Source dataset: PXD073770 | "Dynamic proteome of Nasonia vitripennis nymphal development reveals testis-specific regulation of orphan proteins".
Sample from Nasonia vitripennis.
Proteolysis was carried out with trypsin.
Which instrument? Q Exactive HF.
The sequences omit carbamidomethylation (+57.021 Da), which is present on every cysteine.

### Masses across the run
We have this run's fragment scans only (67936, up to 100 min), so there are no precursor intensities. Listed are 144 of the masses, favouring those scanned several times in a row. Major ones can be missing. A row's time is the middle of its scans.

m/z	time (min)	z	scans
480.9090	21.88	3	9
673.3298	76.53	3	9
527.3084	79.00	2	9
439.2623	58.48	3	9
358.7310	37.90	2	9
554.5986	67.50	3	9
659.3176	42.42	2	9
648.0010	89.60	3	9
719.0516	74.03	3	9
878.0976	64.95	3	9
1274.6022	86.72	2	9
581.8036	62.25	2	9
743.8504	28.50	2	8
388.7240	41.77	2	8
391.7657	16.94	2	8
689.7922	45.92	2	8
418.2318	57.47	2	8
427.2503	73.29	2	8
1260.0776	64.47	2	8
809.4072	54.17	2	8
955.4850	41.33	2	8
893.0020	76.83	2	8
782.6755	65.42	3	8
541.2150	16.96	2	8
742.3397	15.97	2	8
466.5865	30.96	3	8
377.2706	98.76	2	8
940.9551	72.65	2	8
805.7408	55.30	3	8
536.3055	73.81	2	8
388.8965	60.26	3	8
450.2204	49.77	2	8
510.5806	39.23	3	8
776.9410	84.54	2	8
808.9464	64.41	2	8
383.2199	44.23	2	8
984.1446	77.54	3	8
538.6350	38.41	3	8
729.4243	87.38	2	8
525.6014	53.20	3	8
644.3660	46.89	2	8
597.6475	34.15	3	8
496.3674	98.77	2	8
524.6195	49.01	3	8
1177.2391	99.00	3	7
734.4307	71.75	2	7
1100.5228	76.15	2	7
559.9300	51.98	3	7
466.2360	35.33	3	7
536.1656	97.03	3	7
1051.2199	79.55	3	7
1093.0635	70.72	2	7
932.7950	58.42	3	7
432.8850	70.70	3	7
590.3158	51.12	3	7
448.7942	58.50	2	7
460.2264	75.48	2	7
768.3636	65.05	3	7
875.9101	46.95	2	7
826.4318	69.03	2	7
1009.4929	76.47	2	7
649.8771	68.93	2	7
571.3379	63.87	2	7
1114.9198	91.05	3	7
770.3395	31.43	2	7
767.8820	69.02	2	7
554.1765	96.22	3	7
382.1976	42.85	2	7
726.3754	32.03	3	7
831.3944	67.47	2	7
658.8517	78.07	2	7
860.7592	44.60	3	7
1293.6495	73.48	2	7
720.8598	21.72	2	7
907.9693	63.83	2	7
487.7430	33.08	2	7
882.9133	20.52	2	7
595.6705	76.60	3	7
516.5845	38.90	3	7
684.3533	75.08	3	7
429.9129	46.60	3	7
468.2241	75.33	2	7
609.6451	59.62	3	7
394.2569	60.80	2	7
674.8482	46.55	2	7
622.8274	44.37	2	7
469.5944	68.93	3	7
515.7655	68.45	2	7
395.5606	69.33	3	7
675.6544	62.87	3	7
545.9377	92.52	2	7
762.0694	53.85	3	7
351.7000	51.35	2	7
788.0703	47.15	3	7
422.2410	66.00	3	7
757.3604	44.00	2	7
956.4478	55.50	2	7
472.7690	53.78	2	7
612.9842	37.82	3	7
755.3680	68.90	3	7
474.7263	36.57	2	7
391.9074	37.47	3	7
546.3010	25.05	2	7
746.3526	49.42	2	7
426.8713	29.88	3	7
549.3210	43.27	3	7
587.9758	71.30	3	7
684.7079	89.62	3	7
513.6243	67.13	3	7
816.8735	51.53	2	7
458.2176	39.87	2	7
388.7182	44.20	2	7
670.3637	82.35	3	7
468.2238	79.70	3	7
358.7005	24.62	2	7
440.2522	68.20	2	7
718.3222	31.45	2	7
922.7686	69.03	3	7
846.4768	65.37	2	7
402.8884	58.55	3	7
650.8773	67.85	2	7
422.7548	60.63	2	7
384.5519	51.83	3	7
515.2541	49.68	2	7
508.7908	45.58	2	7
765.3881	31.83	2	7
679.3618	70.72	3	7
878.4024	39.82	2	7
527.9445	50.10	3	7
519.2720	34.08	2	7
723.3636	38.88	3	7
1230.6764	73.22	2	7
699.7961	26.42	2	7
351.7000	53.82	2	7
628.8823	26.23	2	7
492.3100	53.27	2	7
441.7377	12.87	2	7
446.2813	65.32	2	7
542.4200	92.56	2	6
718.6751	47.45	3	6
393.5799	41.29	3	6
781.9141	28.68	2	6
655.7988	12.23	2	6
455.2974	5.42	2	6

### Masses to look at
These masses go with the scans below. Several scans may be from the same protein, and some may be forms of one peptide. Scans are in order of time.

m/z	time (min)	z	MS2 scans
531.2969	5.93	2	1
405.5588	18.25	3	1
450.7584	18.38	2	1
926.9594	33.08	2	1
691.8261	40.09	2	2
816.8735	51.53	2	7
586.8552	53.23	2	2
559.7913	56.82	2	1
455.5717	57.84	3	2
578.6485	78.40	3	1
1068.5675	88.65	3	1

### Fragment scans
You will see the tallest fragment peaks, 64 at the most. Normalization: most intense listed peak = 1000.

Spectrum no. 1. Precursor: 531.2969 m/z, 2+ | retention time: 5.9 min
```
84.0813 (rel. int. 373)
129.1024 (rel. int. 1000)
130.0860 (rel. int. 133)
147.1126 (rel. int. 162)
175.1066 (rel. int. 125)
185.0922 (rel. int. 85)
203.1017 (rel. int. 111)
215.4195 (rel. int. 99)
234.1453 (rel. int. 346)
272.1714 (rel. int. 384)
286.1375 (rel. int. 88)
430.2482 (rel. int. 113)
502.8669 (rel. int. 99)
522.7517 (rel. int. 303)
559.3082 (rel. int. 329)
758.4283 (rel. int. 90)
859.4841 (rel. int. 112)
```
Peptide candidates:
1. TTTAKPVESK (almost certain)
Peak labels:
Imm-K-17 84.0813
y1-18 129.1024
y1-17 130.0860
y1 147.1126
a2 175.1066
b2-18 185.0922
b2 203.1017
y2 234.1453
b3-18 286.1375
y8^2+ 430.2482
y5 559.3082
y7 758.4283
y8 859.4841

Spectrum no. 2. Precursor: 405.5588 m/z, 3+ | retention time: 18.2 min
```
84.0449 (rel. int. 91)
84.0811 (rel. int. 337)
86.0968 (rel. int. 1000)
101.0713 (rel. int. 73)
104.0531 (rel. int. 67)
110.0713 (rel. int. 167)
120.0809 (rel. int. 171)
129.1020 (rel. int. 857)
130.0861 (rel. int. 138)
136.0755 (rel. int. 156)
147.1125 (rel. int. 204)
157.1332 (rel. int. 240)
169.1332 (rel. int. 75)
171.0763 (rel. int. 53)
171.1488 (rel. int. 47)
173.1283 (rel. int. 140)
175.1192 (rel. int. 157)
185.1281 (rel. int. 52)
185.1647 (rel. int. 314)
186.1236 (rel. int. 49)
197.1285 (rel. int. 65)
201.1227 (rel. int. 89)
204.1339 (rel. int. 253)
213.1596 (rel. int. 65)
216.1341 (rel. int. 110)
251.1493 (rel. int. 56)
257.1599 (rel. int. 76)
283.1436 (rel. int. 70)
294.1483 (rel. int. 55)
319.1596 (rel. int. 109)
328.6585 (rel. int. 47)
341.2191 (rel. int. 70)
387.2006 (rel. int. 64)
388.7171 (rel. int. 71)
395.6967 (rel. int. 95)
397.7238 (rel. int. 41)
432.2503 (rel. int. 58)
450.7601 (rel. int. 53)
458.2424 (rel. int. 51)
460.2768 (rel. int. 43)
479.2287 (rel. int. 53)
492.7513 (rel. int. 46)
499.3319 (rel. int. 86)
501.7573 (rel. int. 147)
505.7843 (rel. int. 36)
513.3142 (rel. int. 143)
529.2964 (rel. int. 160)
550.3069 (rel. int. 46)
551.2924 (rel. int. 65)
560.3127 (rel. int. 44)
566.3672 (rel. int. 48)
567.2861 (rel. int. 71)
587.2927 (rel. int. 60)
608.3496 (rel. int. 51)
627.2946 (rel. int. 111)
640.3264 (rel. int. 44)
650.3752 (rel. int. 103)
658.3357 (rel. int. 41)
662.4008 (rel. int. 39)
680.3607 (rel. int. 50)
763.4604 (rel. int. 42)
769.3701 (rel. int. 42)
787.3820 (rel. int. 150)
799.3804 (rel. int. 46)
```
Peptide candidates:
1. LVSKEEPIDGK (almost certain)
Peak labels:
Imm-E-18 84.0449
Imm-K-17 84.0811
Imm-L/I 86.0968
y1-18 129.1020
y1-17 130.0861
y1 147.1125
a2 185.1647
y2-18 186.1236
y2 204.1339
b2 213.1596
y3 319.1596
y8^2+ 458.2424
y9-18^2+ 492.7513
y9^2+ 501.7573
y5 529.2964
y10^2+ 551.2924
y6-18 640.3264
y6 658.3357
y7-18 769.3701
y7 787.3820

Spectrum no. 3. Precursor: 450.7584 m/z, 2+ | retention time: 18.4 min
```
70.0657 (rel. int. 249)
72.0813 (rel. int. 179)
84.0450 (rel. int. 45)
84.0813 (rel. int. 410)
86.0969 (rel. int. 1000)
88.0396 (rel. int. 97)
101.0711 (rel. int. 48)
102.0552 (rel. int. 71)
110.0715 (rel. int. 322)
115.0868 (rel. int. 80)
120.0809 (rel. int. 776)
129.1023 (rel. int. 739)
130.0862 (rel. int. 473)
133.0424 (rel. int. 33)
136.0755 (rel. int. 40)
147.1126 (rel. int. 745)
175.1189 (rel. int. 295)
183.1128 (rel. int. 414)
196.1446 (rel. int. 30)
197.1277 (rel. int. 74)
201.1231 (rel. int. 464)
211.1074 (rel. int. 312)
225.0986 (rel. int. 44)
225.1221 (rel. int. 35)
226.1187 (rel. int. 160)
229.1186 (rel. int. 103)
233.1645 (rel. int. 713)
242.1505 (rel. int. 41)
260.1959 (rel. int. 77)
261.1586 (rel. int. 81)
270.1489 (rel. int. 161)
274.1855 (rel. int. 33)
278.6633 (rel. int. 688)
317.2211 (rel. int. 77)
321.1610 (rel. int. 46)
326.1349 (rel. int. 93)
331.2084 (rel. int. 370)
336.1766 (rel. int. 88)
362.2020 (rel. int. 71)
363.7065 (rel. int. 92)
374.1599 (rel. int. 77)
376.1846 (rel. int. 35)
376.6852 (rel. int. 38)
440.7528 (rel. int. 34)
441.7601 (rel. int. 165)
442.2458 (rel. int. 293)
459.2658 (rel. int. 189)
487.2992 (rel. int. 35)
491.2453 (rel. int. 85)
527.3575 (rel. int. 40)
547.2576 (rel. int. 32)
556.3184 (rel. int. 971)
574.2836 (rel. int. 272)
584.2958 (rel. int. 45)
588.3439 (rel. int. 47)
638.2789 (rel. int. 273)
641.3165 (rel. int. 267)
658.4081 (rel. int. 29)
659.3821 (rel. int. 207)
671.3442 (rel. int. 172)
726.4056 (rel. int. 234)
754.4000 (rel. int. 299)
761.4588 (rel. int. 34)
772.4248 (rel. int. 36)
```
Peptide candidates:
1. CGRPLGLK (highly likely)
Peak labels:
Imm-P 70.0657
Imm-K-17 84.0813
Imm-L/I 86.0969
y1-18 129.1023
y1-17 130.0862
a1 133.0424
y1 147.1126
y2 260.1959
y3 317.2211
b6^2+ 321.1610
b3 374.1599
precursor-17^2+ 442.2458
y5 527.3575
b5 584.2958
b6 641.3165
a7 726.4056
b7 754.4000
Looks chimeric with: EVDPQGVR, 2+, precursor 450.23. Ions: y1 175.1189, b2 229.1186, y2 274.1855, y3 331.2084, y4 459.2658, y5 556.3184, y6 671.3442

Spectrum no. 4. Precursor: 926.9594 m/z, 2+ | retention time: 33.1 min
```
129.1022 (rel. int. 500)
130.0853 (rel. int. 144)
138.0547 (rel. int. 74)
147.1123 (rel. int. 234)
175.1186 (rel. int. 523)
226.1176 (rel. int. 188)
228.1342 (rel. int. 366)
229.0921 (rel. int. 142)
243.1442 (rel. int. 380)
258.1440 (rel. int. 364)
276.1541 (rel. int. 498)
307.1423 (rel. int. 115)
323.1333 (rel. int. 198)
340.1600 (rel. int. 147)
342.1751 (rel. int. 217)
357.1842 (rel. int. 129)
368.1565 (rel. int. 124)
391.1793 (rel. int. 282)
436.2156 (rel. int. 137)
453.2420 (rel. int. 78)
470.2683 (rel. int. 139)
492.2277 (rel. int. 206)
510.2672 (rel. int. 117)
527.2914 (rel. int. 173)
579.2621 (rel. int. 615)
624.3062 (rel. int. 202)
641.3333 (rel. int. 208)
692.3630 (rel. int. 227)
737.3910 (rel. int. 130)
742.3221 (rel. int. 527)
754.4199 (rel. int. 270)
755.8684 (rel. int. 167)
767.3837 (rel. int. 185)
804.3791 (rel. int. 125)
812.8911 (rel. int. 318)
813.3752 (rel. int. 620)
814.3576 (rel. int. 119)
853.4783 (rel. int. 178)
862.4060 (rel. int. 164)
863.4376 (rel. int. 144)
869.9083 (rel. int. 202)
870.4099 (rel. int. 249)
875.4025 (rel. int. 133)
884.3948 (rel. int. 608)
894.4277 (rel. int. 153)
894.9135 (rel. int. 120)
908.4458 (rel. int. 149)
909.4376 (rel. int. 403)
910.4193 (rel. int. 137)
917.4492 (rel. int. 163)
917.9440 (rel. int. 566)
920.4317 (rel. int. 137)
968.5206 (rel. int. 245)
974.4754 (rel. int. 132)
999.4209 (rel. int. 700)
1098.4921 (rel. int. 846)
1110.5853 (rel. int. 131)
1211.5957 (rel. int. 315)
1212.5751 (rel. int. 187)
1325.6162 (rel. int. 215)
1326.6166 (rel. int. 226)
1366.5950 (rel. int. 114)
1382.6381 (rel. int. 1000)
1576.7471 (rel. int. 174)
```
Peptide candidates:
1. INNKGNIVDAAYSTDEK isolated at M+1 (almost certain)
Peak labels:
y1-18 129.1022
y1-17 130.0853
y1 147.1123
b2 228.1342
NN internal 229.0921
NK internal 243.1442
y2-18 258.1440
y2 276.1541
b3 342.1751
NNK internal 357.1842
y3 391.1793
b4-17 453.2420
b4 470.2683
y4 492.2277
b5-17 510.2672
b5 527.2914
y5 579.2621
b6-17 624.3062
b6 641.3333
b7-17 737.3910
y6 742.3221
b7 754.4199
y14^2+ 755.8684
y15-17^2+ 804.3791
y15^2+ 812.8911
b8 853.4783
y16^2+ 869.9083
y16^2+ M+1 870.4099
y8 884.3948
precursor-18^2+ 917.4492
precursor-17^2+ 917.9440
b9 968.5206
y9 999.4209
y10 1098.4921
b11 1110.5853
y12 1325.6162
y12 M+1 1326.6166
y13 1382.6381
b15 1576.7471

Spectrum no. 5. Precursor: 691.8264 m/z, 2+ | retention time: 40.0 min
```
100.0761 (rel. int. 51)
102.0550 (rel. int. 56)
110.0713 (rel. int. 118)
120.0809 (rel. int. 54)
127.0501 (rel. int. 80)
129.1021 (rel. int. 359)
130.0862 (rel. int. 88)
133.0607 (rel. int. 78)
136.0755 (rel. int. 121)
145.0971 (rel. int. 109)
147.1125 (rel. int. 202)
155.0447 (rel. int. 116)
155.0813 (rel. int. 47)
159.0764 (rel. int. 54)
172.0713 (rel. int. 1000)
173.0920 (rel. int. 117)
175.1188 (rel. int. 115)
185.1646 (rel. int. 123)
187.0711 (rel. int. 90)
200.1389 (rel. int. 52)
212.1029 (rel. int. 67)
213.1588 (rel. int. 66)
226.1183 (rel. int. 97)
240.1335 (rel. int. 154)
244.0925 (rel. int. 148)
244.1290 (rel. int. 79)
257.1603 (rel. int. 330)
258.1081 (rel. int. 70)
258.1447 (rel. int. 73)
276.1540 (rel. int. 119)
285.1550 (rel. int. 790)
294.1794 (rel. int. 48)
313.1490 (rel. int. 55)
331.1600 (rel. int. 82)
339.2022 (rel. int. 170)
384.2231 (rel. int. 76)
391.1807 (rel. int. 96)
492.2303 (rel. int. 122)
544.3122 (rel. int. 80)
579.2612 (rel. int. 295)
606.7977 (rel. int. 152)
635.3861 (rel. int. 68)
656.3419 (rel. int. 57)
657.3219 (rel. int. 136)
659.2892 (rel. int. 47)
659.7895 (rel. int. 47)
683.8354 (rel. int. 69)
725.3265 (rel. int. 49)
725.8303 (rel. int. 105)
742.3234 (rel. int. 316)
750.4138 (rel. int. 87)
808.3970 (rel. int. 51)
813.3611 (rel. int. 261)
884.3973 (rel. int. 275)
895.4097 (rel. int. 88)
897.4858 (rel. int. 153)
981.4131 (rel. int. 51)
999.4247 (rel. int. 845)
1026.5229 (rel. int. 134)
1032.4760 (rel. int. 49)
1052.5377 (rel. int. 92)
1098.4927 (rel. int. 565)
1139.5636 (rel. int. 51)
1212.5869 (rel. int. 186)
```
Peptide candidates:
1. GNIVDAAYSTDEK (almost certain)
Peak labels:
Imm-E 102.0550
y1-18 129.1021
y1-17 130.0862
Imm-Y 136.0755
y1 147.1125
b2-17 155.0447
DA-28 internal 159.0764
b2 172.0713
IV-28 internal 185.1646
DA internal 187.0711
IV internal 213.1588
a3 257.1603
DAA internal 258.1081
y2-18 258.1447
y2 276.1540
b3 285.1550
b4 384.2231
y3 391.1807
y4 492.2303
y5 579.2612
y6 742.3234
y7 813.3611
y8 884.3973
y9-18 981.4131
y9 999.4247
y10 1098.4927

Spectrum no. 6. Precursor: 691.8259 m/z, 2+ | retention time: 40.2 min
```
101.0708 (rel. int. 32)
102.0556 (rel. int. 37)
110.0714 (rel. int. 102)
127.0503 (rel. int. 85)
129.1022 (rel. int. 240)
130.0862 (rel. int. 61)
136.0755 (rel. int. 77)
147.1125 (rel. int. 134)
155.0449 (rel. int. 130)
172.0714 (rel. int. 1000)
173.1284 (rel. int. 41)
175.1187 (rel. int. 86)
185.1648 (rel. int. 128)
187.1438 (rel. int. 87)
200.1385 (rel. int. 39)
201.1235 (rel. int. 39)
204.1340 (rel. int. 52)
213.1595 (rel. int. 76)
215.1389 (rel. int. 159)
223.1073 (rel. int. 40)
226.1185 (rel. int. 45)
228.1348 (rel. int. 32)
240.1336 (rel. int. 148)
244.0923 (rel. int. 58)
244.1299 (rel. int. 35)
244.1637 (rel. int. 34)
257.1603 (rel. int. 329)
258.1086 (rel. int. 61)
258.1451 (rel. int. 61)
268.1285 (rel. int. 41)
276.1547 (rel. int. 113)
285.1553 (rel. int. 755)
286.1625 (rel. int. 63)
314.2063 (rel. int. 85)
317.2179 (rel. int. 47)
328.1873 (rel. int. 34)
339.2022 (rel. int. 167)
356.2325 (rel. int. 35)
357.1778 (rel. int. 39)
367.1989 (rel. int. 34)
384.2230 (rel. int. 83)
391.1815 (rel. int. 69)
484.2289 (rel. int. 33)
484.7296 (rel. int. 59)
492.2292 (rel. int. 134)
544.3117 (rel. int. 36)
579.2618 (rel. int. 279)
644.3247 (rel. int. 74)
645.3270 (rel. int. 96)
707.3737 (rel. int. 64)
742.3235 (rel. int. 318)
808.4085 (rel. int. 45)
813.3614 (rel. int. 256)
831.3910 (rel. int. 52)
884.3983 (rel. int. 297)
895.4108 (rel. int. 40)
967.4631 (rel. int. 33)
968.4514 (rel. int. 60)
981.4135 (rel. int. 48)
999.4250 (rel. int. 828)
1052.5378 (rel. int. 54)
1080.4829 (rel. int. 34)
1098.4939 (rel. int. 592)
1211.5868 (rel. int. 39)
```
Same precursor as scan 5 and at about the same time. The peaks in common include scan 5's y3, y4, y5, y6, y7, y8, y9 and y10.
Peptide candidates:
1. GNIVDAAYSTDEK (almost certain)
Peak labels:
Imm-E 102.0556
y1-18 129.1022
y1-17 130.0862
Imm-Y 136.0755
y1 147.1125
b2-17 155.0449
b2 172.0714
IV-28 internal 185.1648
NI-28 internal 200.1385
IV internal 213.1595
NI internal 228.1348
a3 257.1603
DAA internal 258.1086
y2-18 258.1451
b3-17 268.1285
y2 276.1547
b3 285.1553
IVD internal 328.1873
VDAA internal 357.1778
b4-17 367.1989
b4 384.2230
y3 391.1815
y4 492.2292
y5 579.2618
y6 742.3235
y7 813.3614
y8 884.3983
y9-18 981.4135
y9 999.4250
y10-18 1080.4829
y10 1098.4939
y11 1211.5868

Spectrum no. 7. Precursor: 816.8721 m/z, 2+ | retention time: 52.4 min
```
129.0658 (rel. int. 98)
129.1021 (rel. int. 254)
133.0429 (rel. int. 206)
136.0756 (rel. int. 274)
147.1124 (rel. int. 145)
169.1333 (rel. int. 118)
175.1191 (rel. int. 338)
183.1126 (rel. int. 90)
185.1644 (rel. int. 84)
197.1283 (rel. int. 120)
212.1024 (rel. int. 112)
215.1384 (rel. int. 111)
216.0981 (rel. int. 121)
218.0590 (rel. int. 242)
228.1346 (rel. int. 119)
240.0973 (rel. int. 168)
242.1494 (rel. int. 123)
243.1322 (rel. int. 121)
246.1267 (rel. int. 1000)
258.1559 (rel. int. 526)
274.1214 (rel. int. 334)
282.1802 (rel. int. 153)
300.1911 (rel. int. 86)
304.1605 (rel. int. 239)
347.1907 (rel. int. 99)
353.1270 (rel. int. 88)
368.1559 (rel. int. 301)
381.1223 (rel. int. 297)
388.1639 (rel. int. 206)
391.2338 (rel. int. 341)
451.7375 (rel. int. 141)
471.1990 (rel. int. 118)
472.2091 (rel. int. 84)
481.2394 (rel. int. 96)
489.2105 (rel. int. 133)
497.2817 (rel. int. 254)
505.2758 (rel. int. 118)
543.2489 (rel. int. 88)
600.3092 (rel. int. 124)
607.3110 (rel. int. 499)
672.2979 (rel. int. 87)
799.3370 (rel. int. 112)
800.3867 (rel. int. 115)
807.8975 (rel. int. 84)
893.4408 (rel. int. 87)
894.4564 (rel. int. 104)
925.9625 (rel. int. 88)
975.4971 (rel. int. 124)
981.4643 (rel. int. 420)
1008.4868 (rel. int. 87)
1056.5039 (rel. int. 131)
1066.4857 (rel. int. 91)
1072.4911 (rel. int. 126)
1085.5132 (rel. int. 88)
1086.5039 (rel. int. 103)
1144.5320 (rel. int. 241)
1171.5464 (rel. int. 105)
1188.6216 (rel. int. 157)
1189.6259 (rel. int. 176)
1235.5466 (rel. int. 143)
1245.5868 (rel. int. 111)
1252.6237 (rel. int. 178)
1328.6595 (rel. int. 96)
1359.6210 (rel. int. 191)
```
Peptide candidates:
1. CLNTYYPNPYAEK (almost certain)
Peak labels:
y1-18 129.1021
a1 133.0429
Imm-Y 136.0756
y1 147.1124
a2 246.1267
b2 274.1214
y3 347.1907
b3 388.1639
b4-18 471.1990
b4 489.2105
y5 607.3110
PNPYAE internal 672.2979
y7-18 800.3867
y8 981.4643
y9 1144.5320
y10 1245.5868
y11 1359.6210
Looks chimeric with: CGYPVYAAEQM[Oxidation]ISK, 2+, precursor 816.87. Ions: b2 218.0590, b3 381.1223, y8 893.4408, y9 1056.5039, y11 1252.6237

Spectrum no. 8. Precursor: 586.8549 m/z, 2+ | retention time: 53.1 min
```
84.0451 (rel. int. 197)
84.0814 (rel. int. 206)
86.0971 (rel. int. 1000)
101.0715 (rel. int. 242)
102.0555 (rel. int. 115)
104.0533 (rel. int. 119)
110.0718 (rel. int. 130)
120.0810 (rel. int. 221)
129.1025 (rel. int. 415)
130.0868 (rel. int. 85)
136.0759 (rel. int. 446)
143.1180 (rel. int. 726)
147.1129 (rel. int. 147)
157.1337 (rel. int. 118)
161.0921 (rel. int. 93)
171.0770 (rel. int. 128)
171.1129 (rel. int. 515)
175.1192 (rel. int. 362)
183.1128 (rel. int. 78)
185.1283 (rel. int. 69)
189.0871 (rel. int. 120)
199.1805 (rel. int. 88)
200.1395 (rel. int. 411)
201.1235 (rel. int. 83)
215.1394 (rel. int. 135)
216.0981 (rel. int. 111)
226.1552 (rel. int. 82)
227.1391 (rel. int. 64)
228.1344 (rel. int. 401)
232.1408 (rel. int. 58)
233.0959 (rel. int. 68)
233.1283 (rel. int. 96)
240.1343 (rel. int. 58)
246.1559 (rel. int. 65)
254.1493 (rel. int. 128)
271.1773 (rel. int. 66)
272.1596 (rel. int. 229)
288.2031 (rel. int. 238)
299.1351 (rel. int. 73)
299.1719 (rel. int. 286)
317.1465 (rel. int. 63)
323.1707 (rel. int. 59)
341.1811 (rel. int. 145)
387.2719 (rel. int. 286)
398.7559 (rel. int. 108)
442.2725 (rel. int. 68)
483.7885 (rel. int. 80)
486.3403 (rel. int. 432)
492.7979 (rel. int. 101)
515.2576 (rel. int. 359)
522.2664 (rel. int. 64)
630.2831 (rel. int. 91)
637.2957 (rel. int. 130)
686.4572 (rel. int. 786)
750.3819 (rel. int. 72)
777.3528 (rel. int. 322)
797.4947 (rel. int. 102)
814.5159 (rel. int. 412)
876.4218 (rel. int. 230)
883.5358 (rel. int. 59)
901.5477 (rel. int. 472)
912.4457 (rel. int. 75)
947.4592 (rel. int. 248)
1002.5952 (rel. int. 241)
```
Peptide candidates:
1. GLTSQTVVVLR (almost certain)
Peak labels:
Imm-Q-17 84.0451
Imm-L/I 86.0971
Imm-Q 101.0715
a2 143.1180
TS-28 internal 161.0921
TS-18 internal 171.0770
b2 171.1129
y1 175.1192
TV-18 internal 183.1128
TS internal 189.0871
TV internal 201.1235
LT internal 215.1394
SQ internal 216.0981
b3-18 254.1493
y2-17 271.1773
b3 272.1596
y2 288.2031
TSQ-18 internal 299.1351
TSQ internal 317.1465
b4-18 341.1811
y3 387.2719
y7-18^2+ 398.7559
y8-18^2+ 442.2725
y4 486.3403
y9-18^2+ 492.7979
y6 686.4572
y7-17 797.4947
y7 814.5159
y8-18 883.5358
y8 901.5477
y9 1002.5952
Looks chimeric with: NLAVFDGPEGR, 2+, precursor 587.80. Ions: b2 228.1344, y2 232.1408, b3 299.1719, y5 515.2576, y6 630.2831, y7 777.3528, y8 876.4218, y9 947.4592

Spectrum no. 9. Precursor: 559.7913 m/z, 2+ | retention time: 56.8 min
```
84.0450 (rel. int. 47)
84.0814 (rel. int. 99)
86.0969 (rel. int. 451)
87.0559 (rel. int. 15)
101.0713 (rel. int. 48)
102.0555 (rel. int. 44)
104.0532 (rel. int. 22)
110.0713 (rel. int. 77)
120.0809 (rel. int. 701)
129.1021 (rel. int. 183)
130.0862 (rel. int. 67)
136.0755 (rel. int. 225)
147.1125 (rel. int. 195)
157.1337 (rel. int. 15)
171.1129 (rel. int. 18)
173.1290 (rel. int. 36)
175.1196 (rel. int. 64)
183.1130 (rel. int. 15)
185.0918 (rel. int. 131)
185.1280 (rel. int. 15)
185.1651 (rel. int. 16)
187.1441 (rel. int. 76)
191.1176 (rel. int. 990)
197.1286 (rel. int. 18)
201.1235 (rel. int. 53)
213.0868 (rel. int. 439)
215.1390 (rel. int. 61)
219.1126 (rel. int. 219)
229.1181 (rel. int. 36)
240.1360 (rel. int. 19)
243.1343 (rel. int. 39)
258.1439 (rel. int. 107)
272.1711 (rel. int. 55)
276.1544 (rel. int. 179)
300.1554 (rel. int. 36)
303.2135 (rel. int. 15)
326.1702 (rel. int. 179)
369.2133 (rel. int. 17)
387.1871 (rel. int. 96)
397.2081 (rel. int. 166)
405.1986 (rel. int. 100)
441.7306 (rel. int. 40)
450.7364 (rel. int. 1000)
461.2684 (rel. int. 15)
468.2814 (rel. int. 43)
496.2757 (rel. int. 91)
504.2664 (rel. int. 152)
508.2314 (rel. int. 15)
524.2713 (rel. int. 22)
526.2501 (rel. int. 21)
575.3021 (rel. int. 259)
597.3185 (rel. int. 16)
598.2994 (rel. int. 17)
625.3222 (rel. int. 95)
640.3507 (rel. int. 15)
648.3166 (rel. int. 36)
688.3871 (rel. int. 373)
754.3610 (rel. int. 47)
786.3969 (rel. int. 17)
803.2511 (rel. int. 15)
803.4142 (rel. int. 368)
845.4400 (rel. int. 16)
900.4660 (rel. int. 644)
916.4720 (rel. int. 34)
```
Peptide candidates:
1. AFPDLAVEEK (almost certain)
Peak labels:
Imm-E-18 84.0450
Imm-K-17 84.0814
Imm-L/I 86.0969
Imm-E 102.0555
Imm-F 120.0809
y1-18 129.1021
y1-17 130.0862
y1 147.1125
LA-28 internal 157.1337
AV internal 171.1129
PD-28 internal 185.0918
LA internal 185.1280
a2 191.1176
DL-28 internal 201.1235
PD internal 213.0868
b2 219.1126
DL internal 229.1181
y2-18 258.1439
y2 276.1544
DLA internal 300.1554
PDL internal 326.1702
y3-18 387.1871
PDLA internal 397.2081
y3 405.1986
y8-18^2+ 441.7306
y8^2+ 450.7364
PDLAV internal 496.2757
y4 504.2664
y9^2+ 524.2713
y5 575.3021
PDLAVE internal 625.3222
y6 688.3871
y7 803.4142
y8 900.4660

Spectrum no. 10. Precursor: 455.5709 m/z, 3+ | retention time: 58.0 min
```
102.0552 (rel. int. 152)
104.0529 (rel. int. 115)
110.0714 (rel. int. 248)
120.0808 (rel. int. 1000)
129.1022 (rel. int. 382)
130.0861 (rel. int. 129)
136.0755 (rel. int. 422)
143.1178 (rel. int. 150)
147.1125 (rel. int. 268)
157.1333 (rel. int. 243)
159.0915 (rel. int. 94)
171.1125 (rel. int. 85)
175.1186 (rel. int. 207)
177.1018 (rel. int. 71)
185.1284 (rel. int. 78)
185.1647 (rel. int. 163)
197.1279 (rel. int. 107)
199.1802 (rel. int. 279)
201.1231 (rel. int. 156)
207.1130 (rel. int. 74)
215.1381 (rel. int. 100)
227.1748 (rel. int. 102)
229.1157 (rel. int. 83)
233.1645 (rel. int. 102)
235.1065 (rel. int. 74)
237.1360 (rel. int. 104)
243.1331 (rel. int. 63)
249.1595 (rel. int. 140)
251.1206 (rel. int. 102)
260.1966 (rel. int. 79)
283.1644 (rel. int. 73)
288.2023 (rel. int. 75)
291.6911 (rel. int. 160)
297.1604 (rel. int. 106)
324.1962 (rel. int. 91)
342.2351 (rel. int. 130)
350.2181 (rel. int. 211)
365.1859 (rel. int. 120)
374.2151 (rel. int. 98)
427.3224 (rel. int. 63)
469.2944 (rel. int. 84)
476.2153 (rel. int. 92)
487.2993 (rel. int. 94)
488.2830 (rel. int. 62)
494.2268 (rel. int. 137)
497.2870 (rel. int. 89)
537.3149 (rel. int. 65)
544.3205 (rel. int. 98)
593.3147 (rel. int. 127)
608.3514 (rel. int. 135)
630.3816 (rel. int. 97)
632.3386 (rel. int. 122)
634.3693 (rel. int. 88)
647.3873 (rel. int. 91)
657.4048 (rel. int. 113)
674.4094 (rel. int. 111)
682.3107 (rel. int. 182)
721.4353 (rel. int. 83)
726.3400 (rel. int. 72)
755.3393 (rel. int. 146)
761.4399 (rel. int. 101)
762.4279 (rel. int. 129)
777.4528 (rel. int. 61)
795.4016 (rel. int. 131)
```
Peptide candidates:
1. IVHFIGGFESMK (almost certain)
Peak labels:
Imm-E 102.0552
Imm-M 104.0529
Imm-H 110.0714
Imm-F 120.0808
y1-18 129.1022
y1-17 130.0861
y1 147.1125
a2 185.1647
b3 350.2181
y3 365.1859
a4 469.2944
y4-18 476.2153
y4 494.2268
b4 497.2870
y7 755.3393

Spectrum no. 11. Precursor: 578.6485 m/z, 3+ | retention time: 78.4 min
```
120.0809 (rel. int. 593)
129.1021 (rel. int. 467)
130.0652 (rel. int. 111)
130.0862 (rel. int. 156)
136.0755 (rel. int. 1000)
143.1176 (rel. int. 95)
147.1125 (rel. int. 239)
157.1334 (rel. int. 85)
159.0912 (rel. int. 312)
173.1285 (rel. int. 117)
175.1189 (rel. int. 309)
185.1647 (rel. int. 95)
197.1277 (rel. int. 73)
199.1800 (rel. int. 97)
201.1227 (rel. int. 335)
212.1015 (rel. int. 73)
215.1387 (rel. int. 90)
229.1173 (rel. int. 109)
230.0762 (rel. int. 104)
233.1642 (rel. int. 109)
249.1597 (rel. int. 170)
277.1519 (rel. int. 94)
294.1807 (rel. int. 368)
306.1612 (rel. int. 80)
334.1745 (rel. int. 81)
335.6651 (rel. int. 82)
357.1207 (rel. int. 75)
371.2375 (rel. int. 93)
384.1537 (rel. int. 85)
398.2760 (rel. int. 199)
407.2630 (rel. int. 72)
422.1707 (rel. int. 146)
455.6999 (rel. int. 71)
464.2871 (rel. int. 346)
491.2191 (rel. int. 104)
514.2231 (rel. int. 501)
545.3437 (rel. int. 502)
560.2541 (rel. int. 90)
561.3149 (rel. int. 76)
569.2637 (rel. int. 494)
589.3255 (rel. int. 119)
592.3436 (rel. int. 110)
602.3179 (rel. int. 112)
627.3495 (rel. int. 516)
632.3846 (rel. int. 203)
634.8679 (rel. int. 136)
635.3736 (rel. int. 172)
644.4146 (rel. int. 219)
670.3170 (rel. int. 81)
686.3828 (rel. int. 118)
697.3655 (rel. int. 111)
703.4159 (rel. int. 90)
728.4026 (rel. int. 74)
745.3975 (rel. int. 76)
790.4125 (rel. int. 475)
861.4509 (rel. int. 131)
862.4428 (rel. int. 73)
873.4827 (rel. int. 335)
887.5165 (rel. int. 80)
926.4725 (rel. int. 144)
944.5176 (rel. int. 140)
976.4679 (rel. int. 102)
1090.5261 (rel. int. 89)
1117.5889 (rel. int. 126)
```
Peptide candidates:
1. KGVLFVNDAYYGIFK (almost certain)
Peak labels:
Imm-F 120.0809
y1-18 129.1021
y1-17 130.0862
Imm-Y 136.0755
y1 147.1125
ND internal 230.0762
y2-17 277.1519
y2 294.1807
YGI internal 334.1745
YYG internal 384.1537
b4 398.2760
y3 407.2630
y4 464.2871
b5 545.3437
y5 627.3495
b6 644.4146
y6 790.4125
y7 861.4509
b8 873.4827
b9 944.5176
y8 976.4679
y9 1090.5261

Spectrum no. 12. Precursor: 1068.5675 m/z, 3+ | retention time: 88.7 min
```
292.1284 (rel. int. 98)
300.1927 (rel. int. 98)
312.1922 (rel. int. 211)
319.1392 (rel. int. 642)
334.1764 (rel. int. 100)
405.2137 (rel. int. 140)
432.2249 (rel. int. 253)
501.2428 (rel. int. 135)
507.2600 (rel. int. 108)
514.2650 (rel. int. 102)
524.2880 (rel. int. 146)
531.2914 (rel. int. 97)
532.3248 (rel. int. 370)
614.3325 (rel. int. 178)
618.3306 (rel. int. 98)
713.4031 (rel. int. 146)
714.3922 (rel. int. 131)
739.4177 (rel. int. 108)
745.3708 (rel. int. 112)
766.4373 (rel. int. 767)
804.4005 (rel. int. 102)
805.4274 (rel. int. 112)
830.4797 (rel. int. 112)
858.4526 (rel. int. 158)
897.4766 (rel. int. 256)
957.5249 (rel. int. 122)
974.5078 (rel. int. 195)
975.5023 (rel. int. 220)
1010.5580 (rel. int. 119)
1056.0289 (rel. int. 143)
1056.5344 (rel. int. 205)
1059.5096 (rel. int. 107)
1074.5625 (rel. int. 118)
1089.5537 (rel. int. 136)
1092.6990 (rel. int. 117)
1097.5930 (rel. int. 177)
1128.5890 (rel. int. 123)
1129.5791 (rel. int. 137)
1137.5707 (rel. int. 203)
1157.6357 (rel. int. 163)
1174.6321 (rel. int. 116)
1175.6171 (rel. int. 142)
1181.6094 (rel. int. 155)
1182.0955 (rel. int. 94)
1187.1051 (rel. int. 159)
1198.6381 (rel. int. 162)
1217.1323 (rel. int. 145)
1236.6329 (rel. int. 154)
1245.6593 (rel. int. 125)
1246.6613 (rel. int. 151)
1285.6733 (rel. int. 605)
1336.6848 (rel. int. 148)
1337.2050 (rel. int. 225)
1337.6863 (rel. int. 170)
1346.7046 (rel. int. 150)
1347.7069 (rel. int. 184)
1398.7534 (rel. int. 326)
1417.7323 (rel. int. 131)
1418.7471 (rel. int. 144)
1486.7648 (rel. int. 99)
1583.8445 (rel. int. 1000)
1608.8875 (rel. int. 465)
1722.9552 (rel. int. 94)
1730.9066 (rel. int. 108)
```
Peptide candidates:
1. NGFLVSLVVYGDSENPIISTSLMPHPFIR isolated at M+1 (almost certain)
Peak labels:
LVS internal 300.1927
b3 319.1392
b4 432.2249
b5-17 514.2650
b5 531.2914
y4 532.3248
b6 618.3306
b7-18 713.4031
b7-17 714.3922
y6 766.4373
b8 830.4797
y7 897.4766
y8 1010.5580
y19^2+ 1056.0289
y19^2+ M+1 1056.5344
y9 1097.5930
y20^2+ 1137.5707
y10-17 1181.6094
y21^2+ 1187.1051
y10 1198.6381
y22^2+ 1236.6329
b12-18 1246.6613
y11 1285.6733
y24^2+ 1336.6848
y12 1398.7534
y14 1608.8875
y15 1722.9552

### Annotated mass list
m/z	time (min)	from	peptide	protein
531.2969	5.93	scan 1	TTTAKPVESK	Strictosidine synthase conserved region domain-containing protein (A0A7M7G615)
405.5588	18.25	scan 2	LVSKEEPIDGK	Strictosidine synthase conserved region domain-containing protein (A0A7M7G615)
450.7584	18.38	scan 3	CGRPLGLK	Strictosidine synthase conserved region domain-containing protein (A0A7M7G615)
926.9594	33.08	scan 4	INNKGNIVDAAYSTDEK isolated at M+1	Strictosidine synthase conserved region domain-containing protein (A0A7M7G615)
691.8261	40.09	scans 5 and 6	GNIVDAAYSTDEK	Strictosidine synthase conserved region domain-containing protein (A0A7M7G615)
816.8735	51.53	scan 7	CLNTYYPNPYAEK	Strictosidine synthase conserved region domain-containing protein (A0A7M7G615)
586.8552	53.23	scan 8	GLTSQTVVVLR	Strictosidine synthase conserved region domain-containing protein (A0A7M7G615)
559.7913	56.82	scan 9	AFPDLAVEEK	Strictosidine synthase conserved region domain-containing protein (A0A7M7G615)
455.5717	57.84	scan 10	IVHFIGGFESMK	Strictosidine synthase conserved region domain-containing protein (A0A7M7G615)
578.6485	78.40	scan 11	KGVLFVNDAYYGIFK	Strictosidine synthase conserved region domain-containing protein (A0A7M7G615)
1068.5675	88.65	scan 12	NGFLVSLVVYGDSENPIISTSLMPHPFIR isolated at M+1	Strictosidine synthase conserved region domain-containing protein (A0A7M7G615)

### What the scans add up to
- Scans 1, 2, 3, 4, 5, 6, 7, 8, 9, 10, 11 and 12: 11 peptides of Strictosidine synthase conserved region domain-containing protein (100118395, A0A7M7G615). These scans cover residues 114-121, 125-139, 150-160, 277-305, 321-373, 405-414 and 498-507 of its 544 residues.